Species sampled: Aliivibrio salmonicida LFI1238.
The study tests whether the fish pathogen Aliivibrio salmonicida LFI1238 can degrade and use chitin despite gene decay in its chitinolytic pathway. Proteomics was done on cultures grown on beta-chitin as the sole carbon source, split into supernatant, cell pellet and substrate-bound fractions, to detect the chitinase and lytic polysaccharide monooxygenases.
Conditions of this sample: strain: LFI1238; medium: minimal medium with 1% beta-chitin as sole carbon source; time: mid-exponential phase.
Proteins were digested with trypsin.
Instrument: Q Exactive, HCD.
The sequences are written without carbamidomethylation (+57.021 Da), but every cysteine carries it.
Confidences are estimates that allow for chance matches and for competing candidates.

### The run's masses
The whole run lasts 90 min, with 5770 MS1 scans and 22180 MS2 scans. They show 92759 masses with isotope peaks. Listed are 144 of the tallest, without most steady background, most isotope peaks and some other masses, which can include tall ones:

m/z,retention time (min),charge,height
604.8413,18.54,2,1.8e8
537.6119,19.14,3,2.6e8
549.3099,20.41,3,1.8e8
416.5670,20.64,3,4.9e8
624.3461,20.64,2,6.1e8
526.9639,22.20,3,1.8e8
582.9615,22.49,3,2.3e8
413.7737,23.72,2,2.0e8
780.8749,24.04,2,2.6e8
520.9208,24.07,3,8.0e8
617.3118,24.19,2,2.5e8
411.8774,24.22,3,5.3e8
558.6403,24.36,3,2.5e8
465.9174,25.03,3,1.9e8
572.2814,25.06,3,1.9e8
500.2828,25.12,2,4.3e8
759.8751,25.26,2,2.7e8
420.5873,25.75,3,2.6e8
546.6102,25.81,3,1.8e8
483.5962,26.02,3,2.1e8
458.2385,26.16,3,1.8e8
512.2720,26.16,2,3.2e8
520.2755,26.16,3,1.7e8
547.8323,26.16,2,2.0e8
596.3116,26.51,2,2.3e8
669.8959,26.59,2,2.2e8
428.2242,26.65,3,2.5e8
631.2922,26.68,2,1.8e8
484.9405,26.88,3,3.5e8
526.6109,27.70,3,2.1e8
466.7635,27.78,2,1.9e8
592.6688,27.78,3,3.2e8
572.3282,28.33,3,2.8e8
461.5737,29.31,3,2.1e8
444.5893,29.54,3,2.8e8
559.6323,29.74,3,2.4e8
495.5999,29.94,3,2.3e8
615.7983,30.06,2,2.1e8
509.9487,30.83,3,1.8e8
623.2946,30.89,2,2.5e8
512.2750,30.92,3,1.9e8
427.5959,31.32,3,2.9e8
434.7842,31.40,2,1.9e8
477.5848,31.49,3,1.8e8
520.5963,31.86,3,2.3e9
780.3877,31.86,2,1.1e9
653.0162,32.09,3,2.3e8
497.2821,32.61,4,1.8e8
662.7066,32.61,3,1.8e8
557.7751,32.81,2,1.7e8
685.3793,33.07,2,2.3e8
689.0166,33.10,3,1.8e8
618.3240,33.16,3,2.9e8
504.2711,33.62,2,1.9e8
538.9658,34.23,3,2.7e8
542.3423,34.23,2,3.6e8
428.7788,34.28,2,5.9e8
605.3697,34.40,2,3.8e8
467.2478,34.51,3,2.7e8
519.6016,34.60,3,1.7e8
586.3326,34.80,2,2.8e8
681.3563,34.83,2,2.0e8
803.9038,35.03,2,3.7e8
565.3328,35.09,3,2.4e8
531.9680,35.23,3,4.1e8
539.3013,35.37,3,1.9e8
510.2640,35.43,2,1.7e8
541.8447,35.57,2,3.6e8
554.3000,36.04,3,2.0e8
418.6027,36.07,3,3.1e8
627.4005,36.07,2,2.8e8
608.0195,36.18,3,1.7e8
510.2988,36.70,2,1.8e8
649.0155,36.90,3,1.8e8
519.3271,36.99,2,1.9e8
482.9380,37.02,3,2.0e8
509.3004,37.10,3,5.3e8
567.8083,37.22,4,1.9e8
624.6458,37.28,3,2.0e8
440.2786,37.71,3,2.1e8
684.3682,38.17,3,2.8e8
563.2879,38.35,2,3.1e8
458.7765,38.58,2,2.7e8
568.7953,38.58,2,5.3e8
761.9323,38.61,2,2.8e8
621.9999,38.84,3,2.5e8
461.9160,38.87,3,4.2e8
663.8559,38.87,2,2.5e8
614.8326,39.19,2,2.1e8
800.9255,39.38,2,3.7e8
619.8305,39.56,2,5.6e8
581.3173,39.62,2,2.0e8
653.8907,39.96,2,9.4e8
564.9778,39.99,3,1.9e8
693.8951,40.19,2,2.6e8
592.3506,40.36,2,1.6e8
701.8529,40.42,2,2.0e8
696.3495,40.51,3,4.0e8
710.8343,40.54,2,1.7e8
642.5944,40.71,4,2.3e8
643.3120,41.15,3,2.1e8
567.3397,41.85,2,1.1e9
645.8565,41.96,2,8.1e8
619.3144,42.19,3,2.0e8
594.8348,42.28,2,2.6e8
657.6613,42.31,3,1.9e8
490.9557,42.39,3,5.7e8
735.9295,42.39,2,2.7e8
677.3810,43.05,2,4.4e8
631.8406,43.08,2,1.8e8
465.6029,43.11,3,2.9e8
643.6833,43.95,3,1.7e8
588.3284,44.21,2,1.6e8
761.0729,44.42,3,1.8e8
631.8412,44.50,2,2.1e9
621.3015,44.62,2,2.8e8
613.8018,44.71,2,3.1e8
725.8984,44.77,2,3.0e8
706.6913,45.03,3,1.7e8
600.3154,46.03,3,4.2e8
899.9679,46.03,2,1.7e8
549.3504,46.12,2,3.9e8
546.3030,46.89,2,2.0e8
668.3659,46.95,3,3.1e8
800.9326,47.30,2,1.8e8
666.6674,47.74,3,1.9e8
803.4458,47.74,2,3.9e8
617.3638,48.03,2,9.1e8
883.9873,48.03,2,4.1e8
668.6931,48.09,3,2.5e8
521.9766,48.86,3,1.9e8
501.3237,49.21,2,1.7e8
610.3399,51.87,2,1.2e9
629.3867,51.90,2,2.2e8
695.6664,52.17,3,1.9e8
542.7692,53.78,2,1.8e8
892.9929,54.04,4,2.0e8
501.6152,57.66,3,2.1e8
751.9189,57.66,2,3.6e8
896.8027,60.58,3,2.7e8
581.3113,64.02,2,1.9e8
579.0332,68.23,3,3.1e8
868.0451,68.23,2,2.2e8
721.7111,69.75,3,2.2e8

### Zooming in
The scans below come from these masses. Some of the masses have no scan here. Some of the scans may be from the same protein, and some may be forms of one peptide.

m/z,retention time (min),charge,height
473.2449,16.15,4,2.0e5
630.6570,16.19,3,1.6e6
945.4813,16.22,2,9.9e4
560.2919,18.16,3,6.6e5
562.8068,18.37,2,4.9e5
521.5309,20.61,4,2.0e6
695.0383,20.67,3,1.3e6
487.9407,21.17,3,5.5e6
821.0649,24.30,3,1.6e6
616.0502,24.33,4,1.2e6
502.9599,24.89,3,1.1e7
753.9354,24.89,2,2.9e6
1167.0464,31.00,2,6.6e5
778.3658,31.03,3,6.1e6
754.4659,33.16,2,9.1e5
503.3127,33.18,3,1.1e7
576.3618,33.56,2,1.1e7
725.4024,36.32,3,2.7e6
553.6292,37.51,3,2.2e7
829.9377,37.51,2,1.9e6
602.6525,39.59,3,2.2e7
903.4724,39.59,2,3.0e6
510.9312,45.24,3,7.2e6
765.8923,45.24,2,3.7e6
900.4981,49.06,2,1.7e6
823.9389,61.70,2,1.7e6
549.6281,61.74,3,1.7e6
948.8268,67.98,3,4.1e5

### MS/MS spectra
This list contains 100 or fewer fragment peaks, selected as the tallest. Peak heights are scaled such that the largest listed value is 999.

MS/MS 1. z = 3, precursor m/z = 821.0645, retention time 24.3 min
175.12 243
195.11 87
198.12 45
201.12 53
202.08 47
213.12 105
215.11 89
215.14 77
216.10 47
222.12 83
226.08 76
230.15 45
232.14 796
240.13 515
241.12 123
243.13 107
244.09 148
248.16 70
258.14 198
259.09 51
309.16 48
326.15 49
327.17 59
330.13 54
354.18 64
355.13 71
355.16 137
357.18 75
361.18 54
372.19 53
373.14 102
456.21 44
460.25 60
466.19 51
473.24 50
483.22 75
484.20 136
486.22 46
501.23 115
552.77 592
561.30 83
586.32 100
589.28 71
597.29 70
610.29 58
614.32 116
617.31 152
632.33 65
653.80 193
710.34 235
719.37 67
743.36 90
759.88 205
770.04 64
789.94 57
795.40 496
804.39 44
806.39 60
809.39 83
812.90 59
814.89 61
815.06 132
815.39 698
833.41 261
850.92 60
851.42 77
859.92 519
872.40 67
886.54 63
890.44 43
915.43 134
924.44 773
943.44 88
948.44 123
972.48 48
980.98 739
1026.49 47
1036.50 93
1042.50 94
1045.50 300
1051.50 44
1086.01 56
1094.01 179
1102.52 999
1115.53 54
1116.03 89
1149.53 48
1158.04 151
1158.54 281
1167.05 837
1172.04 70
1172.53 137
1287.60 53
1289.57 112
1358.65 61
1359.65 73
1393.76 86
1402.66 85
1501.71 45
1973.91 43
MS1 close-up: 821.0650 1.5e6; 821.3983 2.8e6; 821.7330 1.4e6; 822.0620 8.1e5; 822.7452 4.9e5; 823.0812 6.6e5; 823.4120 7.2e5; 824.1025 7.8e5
Candidate sequences: {"KENELEEAVLSDRDNSATVEGR": "almost certain"}
Ion assignments: {"y1": 175.12, "int(LS)": 201.12, "int(NS)": 202.08, "y2-NH3": 215.11, "int(EL-CO)": 215.14, "int(EN-CO)": 216.10, "int(EN-H2O)": 226.08, "a2": 230.15, "y2": 232.14, "b2-H2O": 240.13, "b2-NH3": 241.12, "int(EL)": 243.13, "int(EN)": 244.09, "b2": 258.14, "int(EE)": 259.09, "int(EEA)": 330.13, "b3-H2O": 354.18, "int(ENE-H2O)": 355.13, "b3-NH3": 355.16, "int(NEL)": 357.18, "y3": 361.18, "b3": 372.19, "int(ENE)": 373.14, "y4": 460.25, "a4": 473.24, "b4-H2O": 483.22, "b4-NH3": 484.20, "int(ENEL)": 486.22, "b4": 501.23, "y10++": 552.77, "y5": 561.30, "a5": 586.32, "b5-NH3": 597.29, "y11++": 610.29, "b5": 614.32, "y6": 632.33, "y12++": 653.80, "y13++": 710.34, "y7": 719.37, "b6": 743.36, "y14++": 759.88, "y15++": 795.40, "b14++": 814.89, "precursor-H2O+++": 815.06, "precursor-NH3+++": 815.39, "y8": 833.41, "y16-H2O++": 850.92, "y16-H2O++ isotope": 851.42, "y16++": 859.92, "b7": 872.40, "b16++": 915.43, "y17++": 924.44, "b8": 943.44, "y9": 948.44, "y18++": 980.98, "y19-H2O++": 1036.50, "b9": 1042.50, "y19++": 1045.50, "y20-NH3++": 1094.01, "y20++": 1102.52, "b20++": 1115.53, "b20++ isotope": 1116.03, "y21-H2O++": 1158.04, "y21-NH3++": 1158.54, "y21++": 1167.05, "y12-NH3": 1289.57, "y13-NH3": 1402.66}

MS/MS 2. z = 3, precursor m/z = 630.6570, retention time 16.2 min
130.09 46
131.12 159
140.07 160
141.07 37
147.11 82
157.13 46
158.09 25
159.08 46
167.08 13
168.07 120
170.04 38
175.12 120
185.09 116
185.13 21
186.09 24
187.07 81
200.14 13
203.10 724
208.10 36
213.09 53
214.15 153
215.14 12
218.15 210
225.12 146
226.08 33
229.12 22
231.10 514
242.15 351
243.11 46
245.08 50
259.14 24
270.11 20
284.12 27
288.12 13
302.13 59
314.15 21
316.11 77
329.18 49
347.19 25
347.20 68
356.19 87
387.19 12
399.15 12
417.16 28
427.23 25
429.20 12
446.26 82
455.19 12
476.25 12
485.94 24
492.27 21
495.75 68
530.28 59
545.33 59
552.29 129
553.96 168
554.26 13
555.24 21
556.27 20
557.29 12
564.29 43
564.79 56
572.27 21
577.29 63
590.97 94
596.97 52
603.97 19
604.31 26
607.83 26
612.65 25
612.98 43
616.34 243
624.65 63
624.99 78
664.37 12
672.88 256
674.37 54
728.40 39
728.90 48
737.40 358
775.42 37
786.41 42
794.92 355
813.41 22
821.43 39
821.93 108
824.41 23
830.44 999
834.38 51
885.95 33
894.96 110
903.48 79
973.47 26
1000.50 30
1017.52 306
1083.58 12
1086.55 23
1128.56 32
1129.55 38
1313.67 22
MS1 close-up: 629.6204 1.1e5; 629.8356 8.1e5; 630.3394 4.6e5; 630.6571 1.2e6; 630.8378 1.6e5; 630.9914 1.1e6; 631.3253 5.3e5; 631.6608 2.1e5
Candidate sequences: {"TEADELKLRQETEATR": "almost certain"}
Ion assignments: {"y1-NH3": 158.09, "int(AD-CO)": 159.08, "y1": 175.12, "int(AD)": 187.07, "a2": 203.10, "b2-H2O": 213.09, "b2": 231.10, "int(DE)": 245.08, "y2-NH3": 259.14, "b3-H2O": 284.12, "b3": 302.13, "int(EAD)": 316.11, "y3": 347.20, "b4-H2O": 399.15, "b4": 417.16, "int(ADEL)": 429.20, "y4": 476.25, "y8++": 495.75, "y13+++": 530.28, "y9++": 552.29, "y14+++": 553.96, "y5": 577.29, "y15+++": 596.97, "y10-NH3++": 607.83, "y10++": 616.34, "precursor-H2O+++": 624.65, "precursor-NH3+++": 624.99, "y11-NH3++": 664.37, "y11++": 672.88, "y12-H2O++": 728.40, "y12-NH3++": 728.90, "y12++": 737.40, "y13-NH3++": 786.41, "y13++": 794.92, "y14-H2O++": 821.43, "y14-NH3++": 821.93, "y14++": 830.44, "y15-H2O++": 885.95, "y15++": 894.96, "y8-NH3": 973.47, "y9-NH3": 1086.55, "b11": 1313.67}

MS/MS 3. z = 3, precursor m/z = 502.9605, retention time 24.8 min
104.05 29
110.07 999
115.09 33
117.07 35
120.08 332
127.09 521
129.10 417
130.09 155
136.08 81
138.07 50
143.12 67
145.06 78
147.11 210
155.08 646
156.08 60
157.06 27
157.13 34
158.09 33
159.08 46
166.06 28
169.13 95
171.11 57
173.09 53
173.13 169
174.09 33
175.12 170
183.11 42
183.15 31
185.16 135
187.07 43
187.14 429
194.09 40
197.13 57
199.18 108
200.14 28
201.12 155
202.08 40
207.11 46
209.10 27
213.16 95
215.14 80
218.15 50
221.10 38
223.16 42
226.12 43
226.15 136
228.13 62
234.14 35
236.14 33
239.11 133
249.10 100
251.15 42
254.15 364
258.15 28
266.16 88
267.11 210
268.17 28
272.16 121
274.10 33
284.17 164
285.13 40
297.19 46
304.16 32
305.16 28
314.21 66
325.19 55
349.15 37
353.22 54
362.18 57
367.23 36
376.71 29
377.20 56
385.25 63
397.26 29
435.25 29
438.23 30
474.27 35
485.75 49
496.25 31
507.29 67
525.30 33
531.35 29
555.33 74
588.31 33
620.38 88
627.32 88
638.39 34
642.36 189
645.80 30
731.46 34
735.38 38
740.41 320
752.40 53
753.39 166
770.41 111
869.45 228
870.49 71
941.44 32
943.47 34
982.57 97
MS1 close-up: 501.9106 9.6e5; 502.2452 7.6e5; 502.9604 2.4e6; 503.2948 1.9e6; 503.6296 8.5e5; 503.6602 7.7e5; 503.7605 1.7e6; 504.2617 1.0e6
Candidate sequences: {"GPVATVLVQSGTLHK": "almost certain"}
Ion assignments: {"H immonium": 110.07, "int(SG-CO)": 117.07, "a2": 127.09, "y1-H2O": 129.10, "y1-NH3": 130.09, "int(VA-CO)": 143.12, "int(SG)": 145.06, "y1": 147.11, "b2": 155.08, "int(GT)": 159.08, "int(PV-CO)": 169.13, "int(VA)": 171.11, "int(AT)": 173.09, "int(TV-CO)": 173.13, "int(TV-H2O)": 183.11, "int(VL-CO)": 185.16, "int(TL-CO)": 187.14, "int(PV)": 197.13, "int(VQ-CO)": 200.14, "int(TV)": 201.12, "int(VL)": 213.16, "int(TL)": 215.14, "int(LH-CO)": 223.16, "a3": 226.15, "int(VQ)": 228.13, "b3-H2O": 236.14, "int(LH)": 251.15, "b3": 254.15, "y2-H2O": 266.16, "int(PVA)": 268.17, "int(VAT)": 272.16, "y2": 284.17, "a4": 297.19, "int(TVL)": 314.21, "b4": 325.19, "y7-H2O++": 376.71, "y7-NH3++": 377.20, "int(ATVL)": 385.25, "y3": 397.26, "y8++": 435.25, "b6-H2O": 507.29, "b6": 525.30, "y5": 555.33, "b7-H2O": 620.38, "b7": 638.39, "y6": 642.36, "y7-H2O": 752.40, "y7-NH3": 753.39, "y7": 770.41, "y9": 982.57}

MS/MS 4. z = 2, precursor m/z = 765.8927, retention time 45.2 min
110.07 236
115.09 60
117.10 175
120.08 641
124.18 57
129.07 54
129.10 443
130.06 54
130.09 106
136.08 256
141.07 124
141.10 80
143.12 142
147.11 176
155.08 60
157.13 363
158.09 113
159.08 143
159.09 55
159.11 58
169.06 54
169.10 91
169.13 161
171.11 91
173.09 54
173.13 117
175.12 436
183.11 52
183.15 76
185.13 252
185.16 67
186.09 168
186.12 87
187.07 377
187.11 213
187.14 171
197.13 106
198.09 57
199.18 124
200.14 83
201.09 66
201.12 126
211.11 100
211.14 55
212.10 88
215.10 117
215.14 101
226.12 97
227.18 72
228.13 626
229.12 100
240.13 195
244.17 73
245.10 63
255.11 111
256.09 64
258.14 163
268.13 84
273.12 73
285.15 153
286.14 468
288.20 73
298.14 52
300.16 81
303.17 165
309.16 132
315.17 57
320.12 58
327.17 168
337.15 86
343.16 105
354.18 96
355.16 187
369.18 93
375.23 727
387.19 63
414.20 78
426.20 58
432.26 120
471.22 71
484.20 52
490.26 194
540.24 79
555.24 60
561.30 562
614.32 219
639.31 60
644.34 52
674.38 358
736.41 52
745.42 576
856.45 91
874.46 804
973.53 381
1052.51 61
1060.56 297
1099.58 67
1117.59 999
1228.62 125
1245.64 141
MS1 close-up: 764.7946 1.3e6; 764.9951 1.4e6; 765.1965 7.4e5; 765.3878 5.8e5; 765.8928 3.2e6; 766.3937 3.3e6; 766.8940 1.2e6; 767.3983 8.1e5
Candidate sequences: {"ADVQGSVEAIADSLR": "almost certain"}
Ion assignments: {"int(AI-CO)": 157.13, "y1-NH3": 158.09, "a2": 159.08, "int(SV-CO)": 159.11, "b2-H2O": 169.06, "int(SV-H2O)": 169.10, "int(EA-CO)": 173.09, "int(SL-CO)": 173.13, "y1": 175.12, "int(SL-H2O)": 183.11, "int(AI)": 185.13, "int(QG)": 186.09, "b2": 187.07, "int(SV)": 187.11, "int(VQ-CO)": 200.14, "int(EA)": 201.09, "int(SL)": 201.12, "int(VE-H2O)": 211.11, "int(DV)": 215.10, "int(VQ)": 228.13, "int(VE)": 229.12, "int(QGS-H2O)": 255.11, "a3": 258.14, "b3-H2O": 268.13, "int(QGS)": 273.12, "int(VQG)": 285.15, "b3": 286.14, "y2": 288.20, "int(VEA)": 300.16, "int(DVQ)": 343.16, "y3": 375.23, "int(SVEA)": 387.19, "b4": 414.20, "b5": 471.22, "y4": 490.26, "b6-H2O": 540.24, "y5": 561.30, "y12-H2O++": 614.32, "b7-H2O": 639.31, "y6": 674.38, "y7": 745.42, "y8-H2O": 856.45, "y8": 874.46, "y9": 973.53, "y10": 1060.56, "y11-H2O": 1099.58, "y11": 1117.59, "y12-NH3": 1228.62, "y12": 1245.64}

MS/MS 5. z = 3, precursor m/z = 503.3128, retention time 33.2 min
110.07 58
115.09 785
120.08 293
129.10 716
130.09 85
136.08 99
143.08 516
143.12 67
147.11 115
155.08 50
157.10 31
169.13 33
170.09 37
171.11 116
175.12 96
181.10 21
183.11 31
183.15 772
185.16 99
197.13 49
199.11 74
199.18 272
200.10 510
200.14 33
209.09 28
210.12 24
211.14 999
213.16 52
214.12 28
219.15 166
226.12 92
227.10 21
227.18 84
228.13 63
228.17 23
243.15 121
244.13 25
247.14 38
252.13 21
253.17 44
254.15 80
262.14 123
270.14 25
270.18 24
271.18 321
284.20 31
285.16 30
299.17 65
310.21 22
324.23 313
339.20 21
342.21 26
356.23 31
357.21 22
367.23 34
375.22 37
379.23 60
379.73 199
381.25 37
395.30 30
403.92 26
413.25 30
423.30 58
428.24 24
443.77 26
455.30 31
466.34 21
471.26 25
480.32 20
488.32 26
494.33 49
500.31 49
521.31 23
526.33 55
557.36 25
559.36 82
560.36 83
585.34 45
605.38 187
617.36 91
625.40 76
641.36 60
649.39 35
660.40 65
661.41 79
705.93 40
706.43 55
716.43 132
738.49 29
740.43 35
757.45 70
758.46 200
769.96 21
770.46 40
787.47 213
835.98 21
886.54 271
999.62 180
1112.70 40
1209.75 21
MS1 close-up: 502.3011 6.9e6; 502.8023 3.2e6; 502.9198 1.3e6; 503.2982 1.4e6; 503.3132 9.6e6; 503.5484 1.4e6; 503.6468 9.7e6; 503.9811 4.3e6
Candidate sequences: {"AAGVPLIVAVNKIDK": "almost certain"}
Ion assignments: {"a2": 115.09, "y1-H2O": 129.10, "y1-NH3": 130.09, "b2": 143.08, "y1": 147.11, "b3": 200.10, "int(AGV)": 228.13, "y2-H2O": 244.13, "int(GVP)": 254.15, "y2": 262.14, "int(VAV)": 270.18, "a4": 271.18, "int(IVA)": 284.20, "int(AVN)": 285.16, "b4": 299.17, "int(VPL)": 310.21, "int(PLI)": 324.23, "int(VNK)": 342.21, "int(NKI)": 356.23, "y3-H2O": 357.21, "int(GVPL)": 367.23, "y3": 375.22, "int(AVNK)": 413.25, "int(VPLI)": 423.30, "y8++": 443.77, "int(VNKI)": 455.30, "int(NKID)": 471.26, "int(PLIVA)": 494.33, "y9++": 500.31, "y11++": 605.38, "y5": 617.36, "y6": 716.43, "y7": 787.47, "y8": 886.54, "y9": 999.62, "y10": 1112.70, "y11": 1209.75}
Looks chimeric with: FVPTAILSR [z=2] - y1 175.12, b2 247.14, y4 488.32, y5 559.36, y6 660.40, y7 757.45

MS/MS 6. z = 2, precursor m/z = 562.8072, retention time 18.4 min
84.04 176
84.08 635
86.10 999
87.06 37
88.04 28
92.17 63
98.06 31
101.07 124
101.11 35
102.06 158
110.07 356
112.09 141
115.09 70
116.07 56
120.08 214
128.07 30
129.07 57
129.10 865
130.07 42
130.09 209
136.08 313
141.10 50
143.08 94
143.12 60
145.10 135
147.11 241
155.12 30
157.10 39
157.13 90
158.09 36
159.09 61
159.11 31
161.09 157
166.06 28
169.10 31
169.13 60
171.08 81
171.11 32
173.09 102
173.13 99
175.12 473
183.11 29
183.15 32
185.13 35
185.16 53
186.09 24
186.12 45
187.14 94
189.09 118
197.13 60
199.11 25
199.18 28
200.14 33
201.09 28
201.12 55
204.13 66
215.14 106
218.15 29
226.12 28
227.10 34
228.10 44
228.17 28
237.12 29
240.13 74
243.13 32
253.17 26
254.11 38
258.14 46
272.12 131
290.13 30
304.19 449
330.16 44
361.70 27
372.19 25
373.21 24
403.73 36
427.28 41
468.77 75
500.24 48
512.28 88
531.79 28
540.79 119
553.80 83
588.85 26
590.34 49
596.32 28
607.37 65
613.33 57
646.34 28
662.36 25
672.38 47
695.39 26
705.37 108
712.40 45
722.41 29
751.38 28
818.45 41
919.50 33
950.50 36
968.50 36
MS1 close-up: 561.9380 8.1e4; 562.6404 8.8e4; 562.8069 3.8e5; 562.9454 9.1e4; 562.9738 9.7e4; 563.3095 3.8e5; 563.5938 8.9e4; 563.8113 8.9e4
Candidate sequences: {"TSTLDYIRR": "almost certain"}
Ion assignments: {"L/I immonium": 86.10, "D immonium": 88.04, "R-NH3 immonium": 112.09, "Y immonium": 136.08, "y1-NH3": 158.09, "a2": 161.09, "b2-H2O": 171.08, "y1": 175.12, "b2": 189.09, "b3-H2O": 272.12, "b3": 290.13, "y4++": 304.19, "int(TLD)": 330.16, "y5++": 361.70, "y3-NH3": 427.28, "y7++": 468.77, "y8++": 512.28, "precursor-H2O++": 553.80, "y4-NH3": 590.34, "y4": 607.37, "y5-NH3": 705.37, "y6-NH3": 818.45, "y7-NH3": 919.50, "b8": 950.50}

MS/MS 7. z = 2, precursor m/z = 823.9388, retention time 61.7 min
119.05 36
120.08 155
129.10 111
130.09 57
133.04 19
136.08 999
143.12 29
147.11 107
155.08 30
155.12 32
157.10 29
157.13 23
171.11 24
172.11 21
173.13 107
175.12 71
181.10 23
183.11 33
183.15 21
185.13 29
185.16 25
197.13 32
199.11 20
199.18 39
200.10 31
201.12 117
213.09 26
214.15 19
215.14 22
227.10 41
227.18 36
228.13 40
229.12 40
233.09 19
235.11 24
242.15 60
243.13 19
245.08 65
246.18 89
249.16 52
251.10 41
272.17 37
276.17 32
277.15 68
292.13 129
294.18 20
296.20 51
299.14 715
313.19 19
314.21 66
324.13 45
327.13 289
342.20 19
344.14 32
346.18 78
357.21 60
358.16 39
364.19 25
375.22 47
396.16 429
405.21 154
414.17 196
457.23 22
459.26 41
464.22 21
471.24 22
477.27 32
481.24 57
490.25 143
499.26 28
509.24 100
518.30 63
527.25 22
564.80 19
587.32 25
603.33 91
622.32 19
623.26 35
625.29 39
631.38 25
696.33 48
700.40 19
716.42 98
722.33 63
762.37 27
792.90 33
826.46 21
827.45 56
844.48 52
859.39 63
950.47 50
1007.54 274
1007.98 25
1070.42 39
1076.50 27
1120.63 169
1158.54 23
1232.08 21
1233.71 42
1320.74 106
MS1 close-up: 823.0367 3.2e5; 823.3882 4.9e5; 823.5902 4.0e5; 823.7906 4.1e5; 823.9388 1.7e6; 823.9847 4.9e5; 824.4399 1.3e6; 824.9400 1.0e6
Candidate sequences: {"YYSIIYQLIDEVK": "almost certain"}
Ion assignments: {"y1-H2O": 129.10, "y1-NH3": 130.09, "Y immonium": 136.08, "y1": 147.11, "int(SI-CO)": 173.13, "int(SI-H2O)": 183.11, "int(II-CO)": 199.18, "int(SI)": 201.12, "int(QL-CO)": 214.15, "int(II)": 227.18, "int(ID)": 229.12, "int(YS-H2O)": 233.09, "int(QL)": 242.15, "int(DE)": 245.08, "y2": 246.18, "int(IY-CO)": 249.16, "int(YS)": 251.10, "int(IY)": 277.15, "int(YQ)": 292.13, "int(SII-H2O)": 296.20, "a2": 299.14, "int(SII)": 314.21, "b2": 327.13, "int(LID)": 342.20, "int(DEV)": 344.14, "int(YSI-H2O)": 346.18, "y3-H2O": 357.21, "int(IDE)": 358.16, "int(YSI)": 364.19, "y3": 375.22, "b3-H2O": 396.16, "int(IYQ)": 405.21, "b3": 414.17, "int(IDEV)": 457.23, "int(LIDE)": 471.24, "int(YSII)": 477.27, "y4": 490.25, "a4": 499.26, "b4-H2O": 509.24, "int(IIYQ)": 518.30, "b4": 527.25, "y5": 603.33, "b5-H2O": 622.32, "y6": 716.42, "y7-H2O": 826.46, "y7-NH3": 827.45, "y7": 844.48, "y8": 1007.54, "y9": 1120.63, "y10": 1233.71, "y11": 1320.74}

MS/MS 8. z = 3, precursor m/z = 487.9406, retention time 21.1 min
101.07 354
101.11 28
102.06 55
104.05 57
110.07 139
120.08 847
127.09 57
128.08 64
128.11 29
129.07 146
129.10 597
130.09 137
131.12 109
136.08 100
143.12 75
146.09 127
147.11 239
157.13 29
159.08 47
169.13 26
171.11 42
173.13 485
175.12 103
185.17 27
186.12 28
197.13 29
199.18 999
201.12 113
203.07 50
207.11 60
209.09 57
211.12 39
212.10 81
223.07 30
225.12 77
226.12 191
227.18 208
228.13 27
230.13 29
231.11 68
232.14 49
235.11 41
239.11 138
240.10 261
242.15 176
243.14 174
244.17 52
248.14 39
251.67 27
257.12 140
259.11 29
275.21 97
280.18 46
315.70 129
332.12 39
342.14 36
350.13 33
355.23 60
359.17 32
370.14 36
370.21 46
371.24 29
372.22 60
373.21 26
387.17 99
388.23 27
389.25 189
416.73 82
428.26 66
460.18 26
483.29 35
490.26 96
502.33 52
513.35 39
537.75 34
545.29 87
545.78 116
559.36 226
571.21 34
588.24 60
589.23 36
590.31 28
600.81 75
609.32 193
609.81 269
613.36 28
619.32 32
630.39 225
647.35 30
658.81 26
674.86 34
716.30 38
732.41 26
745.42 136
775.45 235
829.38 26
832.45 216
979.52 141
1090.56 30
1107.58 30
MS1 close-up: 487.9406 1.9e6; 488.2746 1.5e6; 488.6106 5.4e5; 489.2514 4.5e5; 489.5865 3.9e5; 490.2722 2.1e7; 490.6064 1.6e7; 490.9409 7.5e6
Candidate sequences: {"LLQQFSDAGINKK": "almost certain"}
Ion assignments: {"Q immonium": 101.07, "K immonium": 101.11, "F immonium": 120.08, "int(AG)": 129.07, "y1-H2O": 129.10, "y1-NH3": 130.09, "int(GI-CO)": 143.12, "y1": 147.11, "int(GI)": 171.11, "a2": 199.18, "int(SD)": 203.07, "int(FS-CO)": 207.11, "b2": 227.18, "int(IN)": 228.13, "int(FS)": 235.11, "int(LQ)": 242.15, "int(NK)": 243.14, "y4++": 251.67, "int(QQ)": 257.12, "y2": 275.21, "y5++": 280.18, "y6++": 315.70, "int(FSD-H2O)": 332.12, "int(FSD)": 350.13, "b3": 355.23, "int(LQQ)": 370.21, "y3-H2O": 371.24, "y3-NH3": 372.22, "y7++": 373.21, "y3": 389.25, "y8++": 416.73, "b4": 483.29, "y9++": 490.26, "y4": 502.33, "y10-H2O++": 545.29, "y10-NH3++": 545.78, "y5": 559.36, "y11-H2O++": 609.32, "y11-NH3++": 609.81, "y6-NH3": 613.36, "y6": 630.39, "y12++": 674.86, "y7": 745.42, "y8": 832.45, "y9": 979.52, "y10-NH3": 1090.56, "y10": 1107.58}

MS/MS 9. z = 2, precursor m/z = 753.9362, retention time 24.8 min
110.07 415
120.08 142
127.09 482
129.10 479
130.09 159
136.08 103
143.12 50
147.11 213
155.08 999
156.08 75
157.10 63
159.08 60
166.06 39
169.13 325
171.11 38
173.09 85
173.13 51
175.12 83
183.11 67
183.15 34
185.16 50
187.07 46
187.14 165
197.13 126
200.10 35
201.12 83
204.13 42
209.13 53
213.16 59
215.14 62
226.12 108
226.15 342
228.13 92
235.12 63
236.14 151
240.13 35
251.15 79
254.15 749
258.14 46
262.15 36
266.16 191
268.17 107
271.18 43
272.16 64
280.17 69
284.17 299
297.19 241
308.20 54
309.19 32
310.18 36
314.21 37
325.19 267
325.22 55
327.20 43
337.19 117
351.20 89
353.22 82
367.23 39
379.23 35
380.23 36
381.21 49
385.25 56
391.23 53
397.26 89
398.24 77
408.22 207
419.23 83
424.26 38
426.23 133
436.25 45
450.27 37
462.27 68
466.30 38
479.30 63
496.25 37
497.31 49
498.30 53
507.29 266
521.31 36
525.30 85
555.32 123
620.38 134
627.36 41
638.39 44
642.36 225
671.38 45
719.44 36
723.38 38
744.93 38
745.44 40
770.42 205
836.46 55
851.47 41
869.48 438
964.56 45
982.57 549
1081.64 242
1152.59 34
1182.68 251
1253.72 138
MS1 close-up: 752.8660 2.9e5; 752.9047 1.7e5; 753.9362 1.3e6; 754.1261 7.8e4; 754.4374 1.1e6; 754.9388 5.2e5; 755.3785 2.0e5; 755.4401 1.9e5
The same neutral mass as scan 3, at another charge and at about the same time. Recurring here: scan 3's b7, y1, y2, y3, y5, y6, y7 and y9.
Candidate sequences: {"GPVATVLVQSGTLHK": "almost certain"}
Ion assignments: {"H immonium": 110.07, "a2": 127.09, "y1-H2O": 129.10, "y1-NH3": 130.09, "int(VA-CO)": 143.12, "y1": 147.11, "b2": 155.08, "int(GT)": 159.08, "int(PV-CO)": 169.13, "int(VA)": 171.11, "int(AT)": 173.09, "int(TV-CO)": 173.13, "int(TV-H2O)": 183.11, "int(VL-CO)": 185.16, "int(TL-CO)": 187.14, "int(PV)": 197.13, "int(TV)": 201.12, "int(VL)": 213.16, "int(TL)": 215.14, "a3": 226.15, "int(VQ)": 228.13, "b3-H2O": 236.14, "int(LH)": 251.15, "b3": 254.15, "y2-H2O": 266.16, "int(PVA)": 268.17, "int(VAT)": 272.16, "y2": 284.17, "a4": 297.19, "int(TVL)": 314.21, "b4": 325.19, "y3-NH3": 380.23, "int(ATVL)": 385.25, "y3": 397.26, "a5": 398.24, "b5-H2O": 408.22, "b5": 426.23, "a6": 497.31, "y4": 498.30, "b6-H2O": 507.29, "b6": 525.30, "y5": 555.32, "b7-H2O": 620.38, "y12++": 627.36, "b7": 638.39, "y6": 642.36, "b8-H2O": 719.44, "precursor-H2O++": 744.93, "precursor-H2O++ isotope": 745.44, "y7": 770.42, "y8-H2O": 851.47, "y8": 869.48, "y9-H2O": 964.56, "y9": 982.57, "y10": 1081.64, "y11": 1182.68, "y12": 1253.72}

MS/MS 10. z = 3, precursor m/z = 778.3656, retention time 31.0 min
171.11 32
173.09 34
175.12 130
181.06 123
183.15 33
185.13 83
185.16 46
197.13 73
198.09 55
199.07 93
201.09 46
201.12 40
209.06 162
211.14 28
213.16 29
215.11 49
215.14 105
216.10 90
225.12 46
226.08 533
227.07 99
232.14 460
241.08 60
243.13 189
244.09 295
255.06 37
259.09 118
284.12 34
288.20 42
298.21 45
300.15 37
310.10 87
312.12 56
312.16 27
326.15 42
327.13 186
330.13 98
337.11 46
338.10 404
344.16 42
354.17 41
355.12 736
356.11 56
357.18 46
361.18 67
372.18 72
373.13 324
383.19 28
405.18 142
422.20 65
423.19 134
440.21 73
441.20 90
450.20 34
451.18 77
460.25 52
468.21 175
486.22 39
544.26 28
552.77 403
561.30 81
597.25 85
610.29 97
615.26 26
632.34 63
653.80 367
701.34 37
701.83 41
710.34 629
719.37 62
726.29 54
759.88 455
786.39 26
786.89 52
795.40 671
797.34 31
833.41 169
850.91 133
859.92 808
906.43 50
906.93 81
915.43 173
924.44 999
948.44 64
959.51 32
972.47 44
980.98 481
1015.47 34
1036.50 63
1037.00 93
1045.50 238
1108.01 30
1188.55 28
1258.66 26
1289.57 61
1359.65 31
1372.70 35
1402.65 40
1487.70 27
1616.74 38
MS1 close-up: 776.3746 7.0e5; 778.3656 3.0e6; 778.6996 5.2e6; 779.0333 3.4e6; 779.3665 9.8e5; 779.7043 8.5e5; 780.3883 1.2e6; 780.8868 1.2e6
Relative to scan 1, the neutral mass is about 128.10 Da lighter. Recurring here: that scan's y12++, y13++, y14++, y15++, y16++, y17++, y18++ and y19++. Shifted by that mass: scan 1's b3 to 244.09 (b2 here), b4 to 373.13 (b3 here), b5 to 486.22 (b4 here), b6 to 615.26 (b5 here).
Candidate sequences: {"ENELEEAVLSDRDNSATVEGR": "almost certain"}
Ion assignments: {"int(AV)": 171.11, "int(AT)": 173.09, "y1": 175.12, "int(VL-CO)": 185.16, "int(EA)": 201.09, "int(LS)": 201.12, "int(VL)": 213.16, "y2-NH3": 215.11, "int(EL-CO)": 215.14, "a2": 216.10, "int(EL-H2O)": 225.12, "b2-H2O": 226.08, "b2-NH3": 227.07, "y2": 232.14, "int(EE-H2O)": 241.08, "int(EL)": 243.13, "b2": 244.09, "int(EE)": 259.09, "int(EAV)": 300.15, "int(EEA-H2O)": 312.12, "int(EEA)": 330.13, "y3-NH3": 344.16, "int(ELE-H2O)": 354.17, "b3-H2O": 355.12, "b3-NH3": 356.11, "int(NEL)": 357.18, "y3": 361.18, "int(ELE)": 372.18, "b3": 373.13, "y4": 460.25, "b4-H2O": 468.21, "b4": 486.22, "y10++": 552.77, "y5": 561.30, "b5-H2O": 597.25, "y11++": 610.29, "b5": 615.26, "y6": 632.34, "y12++": 653.80, "y13-H2O++": 701.34, "y13-NH3++": 701.83, "y13++": 710.34, "y7": 719.37, "b6-H2O": 726.29, "y14++": 759.88, "y15-H2O++": 786.39, "y15-NH3++": 786.89, "y15++": 795.40, "b7-H2O": 797.34, "y8": 833.41, "y16-H2O++": 850.91, "y16++": 859.92, "y17-H2O++": 915.43, "y17++": 924.44, "y9": 948.44, "y18-NH3++": 972.47, "y18++": 980.98, "y19-H2O++": 1036.50, "y19-NH3++": 1037.00, "y19++": 1045.50, "y12-NH3": 1289.57, "y13-NH3": 1402.65}

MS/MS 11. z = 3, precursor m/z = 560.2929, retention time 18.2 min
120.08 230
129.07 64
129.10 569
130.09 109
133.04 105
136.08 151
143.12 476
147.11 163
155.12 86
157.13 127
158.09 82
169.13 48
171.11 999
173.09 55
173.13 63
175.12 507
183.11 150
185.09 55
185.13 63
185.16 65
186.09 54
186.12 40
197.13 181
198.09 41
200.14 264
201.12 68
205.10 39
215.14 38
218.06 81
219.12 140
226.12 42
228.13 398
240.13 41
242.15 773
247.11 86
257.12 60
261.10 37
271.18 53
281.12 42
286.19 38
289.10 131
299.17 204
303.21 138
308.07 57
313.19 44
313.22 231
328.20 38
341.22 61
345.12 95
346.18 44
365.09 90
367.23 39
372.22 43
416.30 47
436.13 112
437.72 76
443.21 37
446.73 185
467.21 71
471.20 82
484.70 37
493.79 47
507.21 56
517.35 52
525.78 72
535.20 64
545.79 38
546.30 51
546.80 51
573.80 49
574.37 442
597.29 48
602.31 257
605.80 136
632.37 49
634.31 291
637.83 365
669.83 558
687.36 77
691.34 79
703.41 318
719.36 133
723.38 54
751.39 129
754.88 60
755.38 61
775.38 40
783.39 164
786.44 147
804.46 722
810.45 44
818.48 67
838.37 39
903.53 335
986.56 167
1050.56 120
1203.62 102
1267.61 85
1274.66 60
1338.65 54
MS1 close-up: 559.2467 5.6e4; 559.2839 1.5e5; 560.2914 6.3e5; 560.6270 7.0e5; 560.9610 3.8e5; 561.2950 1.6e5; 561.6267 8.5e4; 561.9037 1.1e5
Candidate sequences: {"IGAVAGCM[Oxidation]VTEGTIKR": "almost certain"}
Ion assignments: {"int(GA)": 129.07, "C(cam) immonium": 133.04, "a2": 143.12, "y1-NH3": 158.09, "b2": 171.11, "int(VT-CO)": 173.13, "y1": 175.12, "int(VT-H2O)": 183.11, "int(TI-H2O)": 197.13, "y3-NH3++": 200.14, "int(VT)": 201.12, "int(TI)": 215.14, "int(GC)": 218.06, "int(M[Oxidation]V-CO)": 219.12, "int(GAV)": 228.13, "b3": 242.15, "int(M[Oxidation]V)": 247.11, "y2-NH3": 286.19, "int(AGC)": 289.10, "int(GAVA)": 299.17, "y2": 303.21, "int(CM[Oxidation])": 308.07, "a4": 313.22, "b4": 341.22, "int(GCM[Oxidation])": 365.09, "y3": 416.30, "int(AGCM[Oxidation])": 436.13, "y9-CH4SO++": 493.79, "y4": 517.35, "y9++": 525.78, "y10-CH4SO++": 573.80, "y5": 574.37, "y11-CH4SO++": 602.31, "y10++": 605.80, "y11++": 634.31, "y12-CH4SO++": 637.83, "y12++": 669.83, "y13-CH4SO++": 687.36, "y6": 703.41, "y13++": 719.36, "y15-CH4SO++": 751.39, "y14++": 754.88, "y14++ isotope": 755.38, "y15++": 783.39, "y7": 804.46, "y8": 903.53, "y9-CH4SO": 986.56, "y9": 1050.56, "y11-CH4SO": 1203.62, "y11": 1267.61, "y12-CH4SO": 1274.66, "y12": 1338.65}

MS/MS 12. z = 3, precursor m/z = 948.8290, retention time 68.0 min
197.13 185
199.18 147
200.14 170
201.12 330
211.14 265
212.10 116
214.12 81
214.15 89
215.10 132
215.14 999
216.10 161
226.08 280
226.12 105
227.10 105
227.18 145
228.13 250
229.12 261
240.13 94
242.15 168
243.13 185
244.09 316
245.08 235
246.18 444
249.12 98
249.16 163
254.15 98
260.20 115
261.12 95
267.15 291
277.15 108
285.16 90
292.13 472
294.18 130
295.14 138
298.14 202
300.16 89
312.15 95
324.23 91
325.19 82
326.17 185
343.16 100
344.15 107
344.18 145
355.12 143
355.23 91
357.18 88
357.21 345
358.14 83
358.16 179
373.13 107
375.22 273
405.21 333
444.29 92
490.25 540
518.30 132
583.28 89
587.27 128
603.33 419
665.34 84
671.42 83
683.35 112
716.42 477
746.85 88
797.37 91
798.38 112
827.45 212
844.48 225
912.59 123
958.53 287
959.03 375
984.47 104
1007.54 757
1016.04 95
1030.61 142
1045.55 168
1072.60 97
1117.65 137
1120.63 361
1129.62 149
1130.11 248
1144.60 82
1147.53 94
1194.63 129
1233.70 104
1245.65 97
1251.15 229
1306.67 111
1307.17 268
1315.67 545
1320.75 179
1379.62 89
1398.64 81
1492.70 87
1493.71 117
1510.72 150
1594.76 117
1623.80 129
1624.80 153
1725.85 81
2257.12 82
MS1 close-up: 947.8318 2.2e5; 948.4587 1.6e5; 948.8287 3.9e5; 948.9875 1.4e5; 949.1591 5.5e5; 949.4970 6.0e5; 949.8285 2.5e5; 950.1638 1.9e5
Compared with scan 7, the neutral mass is about 1197.60 Da heavier. Shared peaks include scan 7's y4, y5, y6, y7, y8, y9, y10 and y11.
Candidate sequences: {"TIENENLDLRYYSIIYQLIDEVK": "almost certain"}
Ion assignments: {"b2-H2O": 197.13, "int(II-CO)": 199.18, "int(NL-CO)": 200.14, "int(SI)": 201.12, "int(QL-CO)": 214.15, "b2": 215.14, "int(EN-CO)": 216.10, "int(EN-H2O)": 226.08, "int(II)": 227.18, "int(NL)": 228.13, "int(LD)": 229.12, "int(QL)": 242.15, "int(IE)": 243.13, "int(EN)": 244.09, "int(DE)": 245.08, "y2": 246.18, "int(IY-CO)": 249.16, "int(IY)": 277.15, "int(YQ)": 292.13, "b3-H2O": 326.17, "int(NLD)": 343.16, "int(DEV)": 344.15, "b3": 344.18, "int(ENE-H2O)": 355.12, "int(QLI)": 355.23, "int(IEN)": 357.18, "y3-H2O": 357.21, "int(NEN)": 358.14, "int(IDE)": 358.16, "int(ENE)": 373.13, "y3": 375.22, "int(IYQ)": 405.21, "y4": 490.25, "int(IIYQ)": 518.30, "b5": 587.27, "y5": 603.33, "y6": 716.42, "b7-NH3": 797.37, "y7-NH3": 827.45, "y7": 844.48, "y15++": 958.53, "y15++ isotope": 959.03, "y8": 1007.54, "y16++": 1016.04, "y9": 1120.63, "y10": 1233.70, "y20++": 1251.15, "y21-H2O++": 1306.67, "y21-NH3++": 1307.17, "y21++": 1315.67, "y11": 1320.75}

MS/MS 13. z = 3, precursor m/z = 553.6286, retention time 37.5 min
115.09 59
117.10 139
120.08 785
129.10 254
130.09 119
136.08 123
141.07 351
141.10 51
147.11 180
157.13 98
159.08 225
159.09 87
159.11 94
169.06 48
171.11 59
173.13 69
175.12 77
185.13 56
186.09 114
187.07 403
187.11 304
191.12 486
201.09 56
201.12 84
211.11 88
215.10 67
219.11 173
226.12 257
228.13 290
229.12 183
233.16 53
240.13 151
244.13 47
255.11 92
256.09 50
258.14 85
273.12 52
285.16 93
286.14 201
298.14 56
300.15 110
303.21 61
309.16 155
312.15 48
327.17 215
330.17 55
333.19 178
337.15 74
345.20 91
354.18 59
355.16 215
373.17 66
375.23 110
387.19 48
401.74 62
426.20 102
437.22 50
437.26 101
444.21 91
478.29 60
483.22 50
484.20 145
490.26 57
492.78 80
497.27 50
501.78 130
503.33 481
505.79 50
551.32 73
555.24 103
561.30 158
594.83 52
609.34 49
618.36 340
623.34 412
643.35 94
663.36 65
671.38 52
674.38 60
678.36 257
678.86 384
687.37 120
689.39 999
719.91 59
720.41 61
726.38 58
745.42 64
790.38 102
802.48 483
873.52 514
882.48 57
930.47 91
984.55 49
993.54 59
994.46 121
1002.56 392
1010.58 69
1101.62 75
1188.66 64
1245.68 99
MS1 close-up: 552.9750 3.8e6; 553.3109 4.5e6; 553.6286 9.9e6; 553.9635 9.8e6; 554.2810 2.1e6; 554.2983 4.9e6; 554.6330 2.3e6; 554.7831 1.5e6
Relative to scan 4, this peptide measures about 128.09 Da heavier. The peaks in common include that scan's b2 and b3. Moved by the same mass: scan 4's y1 to 303.21 (y2 here), y3 to 503.33 (y4 here), y4 to 618.36 (y5 here), y5 to 689.39 (y6 here), y6 to 802.48 (y7 here).
Candidate sequences: {"ADVQGSVEAIADSLRK": "almost certain"}
Ion assignments: {"y1-H2O": 129.10, "y1-NH3": 130.09, "y1": 147.11, "int(AI-CO)": 157.13, "a2": 159.08, "int(SV-CO)": 159.11, "b2-H2O": 169.06, "int(SL-CO)": 173.13, "int(AI)": 185.13, "int(QG)": 186.09, "b2": 187.07, "int(SV)": 187.11, "int(EA)": 201.09, "int(SL)": 201.12, "int(VE-H2O)": 211.11, "int(DV)": 215.10, "int(GSV-H2O)": 226.12, "int(VQ)": 228.13, "int(VE)": 229.12, "int(GSV)": 244.13, "int(QGS-H2O)": 255.11, "a3": 258.14, "int(QGS)": 273.12, "int(VQG)": 285.16, "b3": 286.14, "int(VEA)": 300.15, "y2": 303.21, "y6++": 345.20, "int(GSVE)": 373.17, "int(SVEA)": 387.19, "y7++": 401.74, "y8++": 437.26, "y9-H2O++": 492.78, "y9++": 501.78, "y4": 503.33, "y10++": 551.32, "y11++": 594.83, "y5": 618.36, "y12++": 623.34, "y6-H2O": 671.38, "y13-H2O++": 678.36, "y13-NH3++": 678.86, "y13++": 687.37, "y6": 689.39, "y7": 802.48, "y8": 873.52, "y9-H2O": 984.55, "y9": 1002.56, "y10": 1101.62, "y11": 1188.66, "y12": 1245.68}

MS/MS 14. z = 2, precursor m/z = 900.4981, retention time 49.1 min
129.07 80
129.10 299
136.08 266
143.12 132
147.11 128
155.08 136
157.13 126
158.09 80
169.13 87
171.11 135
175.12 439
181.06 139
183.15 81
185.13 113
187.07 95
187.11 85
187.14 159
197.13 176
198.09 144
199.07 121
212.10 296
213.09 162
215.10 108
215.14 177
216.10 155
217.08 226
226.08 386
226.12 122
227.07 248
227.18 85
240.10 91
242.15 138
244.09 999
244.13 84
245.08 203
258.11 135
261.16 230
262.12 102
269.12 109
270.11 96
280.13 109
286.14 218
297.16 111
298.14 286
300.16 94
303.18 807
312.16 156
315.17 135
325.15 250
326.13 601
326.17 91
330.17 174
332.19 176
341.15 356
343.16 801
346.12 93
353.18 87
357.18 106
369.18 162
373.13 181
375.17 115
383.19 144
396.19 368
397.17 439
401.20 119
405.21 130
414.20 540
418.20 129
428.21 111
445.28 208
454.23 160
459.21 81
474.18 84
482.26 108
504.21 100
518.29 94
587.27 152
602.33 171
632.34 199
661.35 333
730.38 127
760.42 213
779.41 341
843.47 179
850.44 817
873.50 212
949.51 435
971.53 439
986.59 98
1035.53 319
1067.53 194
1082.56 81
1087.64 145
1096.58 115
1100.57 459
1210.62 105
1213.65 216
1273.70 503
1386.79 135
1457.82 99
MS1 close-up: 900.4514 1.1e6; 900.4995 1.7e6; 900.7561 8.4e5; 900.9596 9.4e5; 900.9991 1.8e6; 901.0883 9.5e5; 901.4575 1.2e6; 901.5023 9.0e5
Candidate sequences: {"QDVAIGETIIVSELANK": "highly likely"}
Ion assignments: {"y1-H2O": 129.10, "y1": 147.11, "a2": 216.10, "b2-H2O": 226.08, "b2-NH3": 227.07, "int(AIG)": 242.15, "b2": 244.09, "y2-NH3": 244.13, "y2": 261.16, "int(DVA)": 286.14, "int(IGE)": 300.16, "int(SEL-H2O)": 312.16, "a3": 315.17, "b3-H2O": 325.15, "b3-NH3": 326.13, "int(SEL)": 330.17, "y3": 332.19, "b3": 343.16, "b4-H2O": 396.19, "b4-NH3": 397.17, "int(IGET)": 401.20, "b4": 414.20, "int(ELAN)": 428.21, "y4": 445.28, "y6": 661.35, "y7": 760.42, "y8": 873.50, "y9": 986.59, "y10": 1087.64, "y12": 1273.70, "y13": 1386.79, "y14": 1457.82}

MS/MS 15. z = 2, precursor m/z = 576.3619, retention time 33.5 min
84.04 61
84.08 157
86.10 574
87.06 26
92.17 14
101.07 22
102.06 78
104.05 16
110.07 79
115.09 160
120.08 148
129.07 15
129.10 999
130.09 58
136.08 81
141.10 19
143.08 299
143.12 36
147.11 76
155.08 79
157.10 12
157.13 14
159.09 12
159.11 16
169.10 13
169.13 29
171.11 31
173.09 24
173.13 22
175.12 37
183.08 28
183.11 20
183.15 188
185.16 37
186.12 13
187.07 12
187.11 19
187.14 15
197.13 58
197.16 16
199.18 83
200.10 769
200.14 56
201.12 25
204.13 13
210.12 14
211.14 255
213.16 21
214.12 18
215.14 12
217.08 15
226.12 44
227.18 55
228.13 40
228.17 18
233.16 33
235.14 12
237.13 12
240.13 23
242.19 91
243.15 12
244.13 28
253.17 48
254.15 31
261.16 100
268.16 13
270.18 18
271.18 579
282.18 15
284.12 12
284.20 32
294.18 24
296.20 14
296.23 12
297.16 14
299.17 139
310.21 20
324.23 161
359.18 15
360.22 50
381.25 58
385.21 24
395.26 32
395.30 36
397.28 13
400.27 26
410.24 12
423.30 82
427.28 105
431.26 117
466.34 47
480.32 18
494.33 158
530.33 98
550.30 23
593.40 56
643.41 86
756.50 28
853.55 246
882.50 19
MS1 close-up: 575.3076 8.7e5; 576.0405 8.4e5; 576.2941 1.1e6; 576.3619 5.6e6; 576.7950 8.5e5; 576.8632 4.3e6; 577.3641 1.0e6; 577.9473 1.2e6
Against scan 5, this peptide measures about 356.21 Da lighter. Shared peaks include scan 5's b2, b3, b4 and y1. Moved by the same mass: that scan's y5 to 261.16 (y2 here), y6 to 360.22 (y3 here), y7 to 431.26 (y4 here), y8 to 530.33 (y5 here), y9 to 643.41 (y6 here).
Candidate sequences: {"AAGVPLIVAVNK": "almost certain"}
Ion assignments: {"K-NH3 immonium": 84.08, "L/I immonium": 86.10, "N immonium": 87.06, "a2": 115.09, "y1-H2O": 129.10, "y1-NH3": 130.09, "b2": 143.08, "y1": 147.11, "b3": 200.10, "int(AGV)": 228.13, "y2-H2O": 243.15, "y2-NH3": 244.13, "int(GVP)": 254.15, "y2": 261.16, "int(VAV)": 270.18, "a4": 271.18, "int(IVA)": 284.20, "b4": 299.17, "int(VPL)": 310.21, "int(PLI)": 324.23, "y3": 360.22, "int(LIVA)": 397.28, "int(VPLI)": 423.30, "y8++": 427.28, "y4": 431.26, "int(PLIVA)": 494.33, "y5": 530.33, "int(PLIVAV)": 593.40, "y6": 643.41, "y7": 756.50, "y8": 853.55}

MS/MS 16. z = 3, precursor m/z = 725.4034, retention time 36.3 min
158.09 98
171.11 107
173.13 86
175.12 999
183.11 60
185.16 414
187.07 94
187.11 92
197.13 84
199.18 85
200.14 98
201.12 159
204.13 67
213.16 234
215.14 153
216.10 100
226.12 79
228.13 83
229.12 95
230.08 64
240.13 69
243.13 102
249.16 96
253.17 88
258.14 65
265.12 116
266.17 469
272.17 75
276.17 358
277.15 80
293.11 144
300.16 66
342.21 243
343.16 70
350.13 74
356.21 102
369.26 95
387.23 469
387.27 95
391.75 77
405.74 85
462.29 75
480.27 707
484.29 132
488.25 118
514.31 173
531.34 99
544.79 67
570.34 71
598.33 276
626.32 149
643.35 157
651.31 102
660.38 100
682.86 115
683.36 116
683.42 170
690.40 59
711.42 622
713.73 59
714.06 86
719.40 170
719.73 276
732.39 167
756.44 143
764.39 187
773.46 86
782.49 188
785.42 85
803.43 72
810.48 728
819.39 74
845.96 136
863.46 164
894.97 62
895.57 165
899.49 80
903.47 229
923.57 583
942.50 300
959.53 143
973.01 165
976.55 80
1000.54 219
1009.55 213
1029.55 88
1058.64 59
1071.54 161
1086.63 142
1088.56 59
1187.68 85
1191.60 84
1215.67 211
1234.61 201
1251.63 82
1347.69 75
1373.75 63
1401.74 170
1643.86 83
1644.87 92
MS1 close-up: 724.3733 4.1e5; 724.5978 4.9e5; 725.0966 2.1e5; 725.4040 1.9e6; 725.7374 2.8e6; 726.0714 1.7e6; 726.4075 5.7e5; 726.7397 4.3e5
Candidate sequences: {"VLRDNIVIYEGELESLRR": "almost certain"}
Ion assignments: {"y1-NH3": 158.09, "int(SL-CO)": 173.13, "y1": 175.12, "int(SL-H2O)": 183.11, "a2": 185.16, "int(EG)": 187.07, "int(NI-CO)": 200.14, "int(SL)": 201.12, "b2": 213.16, "int(EL-CO)": 215.14, "int(NI)": 228.13, "int(DN)": 230.08, "int(EL)": 243.13, "int(IY-CO)": 249.16, "int(YE-CO)": 265.12, "y4++": 266.17, "int(IY)": 277.15, "int(YE)": 293.11, "int(GEL)": 300.16, "int(DNI)": 343.16, "int(YEG)": 350.13, "b6++": 356.21, "b3": 369.26, "y6++": 387.23, "b7++": 405.74, "b8++": 462.29, "y8++": 480.27, "b4": 484.29, "y4-NH3": 514.31, "y4": 531.34, "y9++": 544.79, "a5": 570.34, "b5": 598.33, "y10++": 626.32, "y5-NH3": 643.35, "y5": 660.38, "y11++": 682.86, "y11++ isotope": 683.36, "a6": 683.42, "b6": 711.42, "precursor-H2O+++": 719.40, "precursor-NH3+++": 719.73, "y12++": 732.39, "y6-NH3": 756.44, "y6": 773.46, "a7": 782.49, "b7": 810.48, "y14++": 845.96, "y15-NH3++": 894.97, "a8": 895.57, "y15++": 903.47, "b8": 923.57, "y8-NH3": 942.50, "y8": 959.53, "y16-NH3++": 973.01, "b17++": 1000.54, "y17-NH3++": 1029.55, "y9-NH3": 1071.54, "b9": 1086.63, "a10": 1187.68, "b10": 1215.67, "y10-NH3": 1234.61, "y10": 1251.63, "y11-NH3": 1347.69, "a12": 1373.75, "b12": 1401.74, "b14": 1643.86, "b14 isotope": 1644.87}

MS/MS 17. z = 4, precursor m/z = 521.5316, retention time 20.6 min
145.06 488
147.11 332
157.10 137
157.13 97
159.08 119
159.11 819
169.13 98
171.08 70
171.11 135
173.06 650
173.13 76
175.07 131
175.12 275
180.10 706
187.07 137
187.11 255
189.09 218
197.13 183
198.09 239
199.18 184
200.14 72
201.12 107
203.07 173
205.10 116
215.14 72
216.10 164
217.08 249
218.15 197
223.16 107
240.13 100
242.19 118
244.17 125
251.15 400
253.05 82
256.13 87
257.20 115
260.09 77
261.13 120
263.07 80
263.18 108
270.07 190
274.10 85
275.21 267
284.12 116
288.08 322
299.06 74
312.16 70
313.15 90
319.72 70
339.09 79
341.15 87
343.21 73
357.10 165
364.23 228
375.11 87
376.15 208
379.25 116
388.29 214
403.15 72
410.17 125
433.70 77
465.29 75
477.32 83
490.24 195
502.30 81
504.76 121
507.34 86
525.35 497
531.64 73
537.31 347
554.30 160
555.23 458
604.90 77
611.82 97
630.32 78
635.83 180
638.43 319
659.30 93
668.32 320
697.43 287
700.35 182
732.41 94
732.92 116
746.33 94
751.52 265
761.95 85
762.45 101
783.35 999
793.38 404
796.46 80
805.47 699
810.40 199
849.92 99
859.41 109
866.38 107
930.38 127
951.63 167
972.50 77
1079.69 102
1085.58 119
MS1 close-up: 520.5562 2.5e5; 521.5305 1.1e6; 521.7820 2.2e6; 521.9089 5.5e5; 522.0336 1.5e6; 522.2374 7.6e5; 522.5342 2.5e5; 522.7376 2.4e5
Candidate sequences: {"DGDSVSEGEKQSLLIHLKK": "almost certain"}
Ion assignments: {"a2": 145.06, "y1": 147.11, "b2": 173.06, "y2-H2O": 257.20, "a3": 260.09, "y4++": 263.18, "b3-H2O": 270.07, "int(SEG)": 274.10, "y2": 275.21, "b3": 288.08, "y5++": 319.72, "b4-H2O": 357.10, "int(LIH)": 364.23, "b4": 375.11, "int(HLK)": 379.25, "y3": 388.29, "int(SEGE)": 403.15, "y12+++": 465.29, "int(LLIH)": 477.32, "y4-H2O": 507.34, "y4": 525.35, "y14+++": 537.31, "y5": 638.43, "y12++": 697.43, "y6": 751.52, "y13++": 761.95, "y13++ isotope": 762.45, "y14-H2O++": 796.46, "y14++": 805.47, "y8": 951.63, "y9": 1079.69}

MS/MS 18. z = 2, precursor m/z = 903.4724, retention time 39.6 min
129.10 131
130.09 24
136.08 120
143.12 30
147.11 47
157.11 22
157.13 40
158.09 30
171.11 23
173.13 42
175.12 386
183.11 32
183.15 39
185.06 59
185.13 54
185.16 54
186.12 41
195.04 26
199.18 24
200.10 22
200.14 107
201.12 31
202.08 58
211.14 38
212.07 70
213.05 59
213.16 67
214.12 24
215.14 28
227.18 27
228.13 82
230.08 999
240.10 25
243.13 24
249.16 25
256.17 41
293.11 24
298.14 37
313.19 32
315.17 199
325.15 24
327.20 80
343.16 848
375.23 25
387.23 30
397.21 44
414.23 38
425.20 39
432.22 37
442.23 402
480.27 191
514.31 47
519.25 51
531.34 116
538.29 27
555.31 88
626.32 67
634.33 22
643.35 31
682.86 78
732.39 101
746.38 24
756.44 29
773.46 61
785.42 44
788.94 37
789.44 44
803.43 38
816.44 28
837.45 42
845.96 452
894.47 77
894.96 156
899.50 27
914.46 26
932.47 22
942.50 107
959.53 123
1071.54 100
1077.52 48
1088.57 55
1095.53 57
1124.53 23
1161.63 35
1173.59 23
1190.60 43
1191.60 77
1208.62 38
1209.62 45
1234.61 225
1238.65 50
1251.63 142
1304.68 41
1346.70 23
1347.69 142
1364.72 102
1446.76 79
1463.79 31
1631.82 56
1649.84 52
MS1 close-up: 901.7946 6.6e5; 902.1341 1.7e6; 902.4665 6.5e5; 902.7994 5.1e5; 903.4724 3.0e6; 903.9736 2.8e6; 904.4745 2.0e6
Compared with scan 16, the neutral mass is about 368.26 Da lighter. Recurring here: that scan's y6, y8, y8++, y10, y10++, y11++, y12++ and y14++. Moved by the same mass: scan 16's b5 to 230.08 (b2 here), b6 to 343.16 (b3 here), b7 to 442.23 (b4 here), b8 to 555.31 (b5 here).
Candidate sequences: {"DNIVIYEGELESLRR": "almost certain"}
Ion assignments: {"Y immonium": 136.08, "y1-H2O": 157.11, "y1-NH3": 158.09, "int(SL-CO)": 173.13, "y1": 175.12, "int(SL-H2O)": 183.11, "int(IV-CO)": 185.16, "int(NI-CO)": 200.14, "int(SL)": 201.12, "a2": 202.08, "b2-H2O": 212.07, "b2-NH3": 213.05, "int(IV)": 213.16, "int(EL-CO)": 215.14, "int(NI)": 228.13, "b2": 230.08, "int(EL)": 243.13, "int(YE)": 293.11, "a3": 315.17, "b3-H2O": 325.15, "int(NIV)": 327.20, "b3": 343.16, "a4": 414.23, "b4-NH3": 425.20, "b4": 442.23, "y8++": 480.27, "y4-NH3": 514.31, "y4": 531.34, "b5-NH3": 538.29, "b5": 555.31, "y10++": 626.32, "y5-NH3": 643.35, "y11++": 682.86, "y12++": 732.39, "y6-NH3": 756.44, "y6": 773.46, "y13++": 788.94, "y13++ isotope": 789.44, "y14-NH3++": 837.45, "y14++": 845.96, "precursor-H2O++": 894.47, "precursor-NH3++": 894.96, "y8-NH3": 942.50, "y8": 959.53, "y9-NH3": 1071.54, "y9": 1088.57, "y10-NH3": 1234.61, "y10": 1251.63, "y11-H2O": 1346.70, "y11-NH3": 1347.69, "y11": 1364.72, "y12-NH3": 1446.76, "y12": 1463.79, "b14": 1631.82}

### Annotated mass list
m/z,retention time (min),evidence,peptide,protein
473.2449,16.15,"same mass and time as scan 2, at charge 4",TEADELKLRQETEATR,infB
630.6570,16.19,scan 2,TEADELKLRQETEATR,infB
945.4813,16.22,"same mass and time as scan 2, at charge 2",TEADELKLRQETEATR,infB
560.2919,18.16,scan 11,IGAVAGCM[Oxidation]VTEGTIKR,infB
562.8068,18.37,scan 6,TSTLDYIRR,infB
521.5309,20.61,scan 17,DGDSVSEGEKQSLLIHLKK,infB
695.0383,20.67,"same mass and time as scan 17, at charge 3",DGDSVSEGEKQSLLIHLKK,infB
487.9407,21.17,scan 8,LLQQFSDAGINKK,infB
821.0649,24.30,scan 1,KENELEEAVLSDRDNSATVEGR,infB
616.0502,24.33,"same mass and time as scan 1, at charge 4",KENELEEAVLSDRDNSATVEGR,infB
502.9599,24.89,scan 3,GPVATVLVQSGTLHK,infB
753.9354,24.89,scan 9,GPVATVLVQSGTLHK,infB
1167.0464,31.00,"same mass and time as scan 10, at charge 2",ENELEEAVLSDRDNSATVEGR,infB
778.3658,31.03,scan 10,ENELEEAVLSDRDNSATVEGR,infB
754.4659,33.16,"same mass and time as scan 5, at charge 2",AAGVPLIVAVNKIDK,infB
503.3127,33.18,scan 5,AAGVPLIVAVNKIDK,infB
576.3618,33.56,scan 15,AAGVPLIVAVNK,infB
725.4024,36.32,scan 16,VLRDNIVIYEGELESLRR,infB
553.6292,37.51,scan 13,ADVQGSVEAIADSLRK,infB
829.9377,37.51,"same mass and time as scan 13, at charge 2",ADVQGSVEAIADSLRK,infB
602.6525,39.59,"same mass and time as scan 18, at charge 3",DNIVIYEGELESLRR,infB
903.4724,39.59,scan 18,DNIVIYEGELESLRR,infB
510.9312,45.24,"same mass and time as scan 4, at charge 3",ADVQGSVEAIADSLR,infB
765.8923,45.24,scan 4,ADVQGSVEAIADSLR,infB
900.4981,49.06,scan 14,QDVAIGETIIVSELANK,infB
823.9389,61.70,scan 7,YYSIIYQLIDEVK,infB
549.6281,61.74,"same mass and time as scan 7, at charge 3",YYSIIYQLIDEVK,infB
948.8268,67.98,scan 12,TIENENLDLRYYSIIYQLIDEVK,infB

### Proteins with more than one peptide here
- Scans 1, 2, 3, 4, 5, 6, 7, 8, 9, 10, 11, 12, 13, 14, 15, 16, 17 and 18: 17 peptides of Translation initiation factor IF-2 (infB, B6ENE2). These scans cover residues 20-51, 183-198, 309-325, 370-391, 406-414, 489-503, 580-594, 696-711, 758-780, 810-825 and 831-848 of its 891 residues.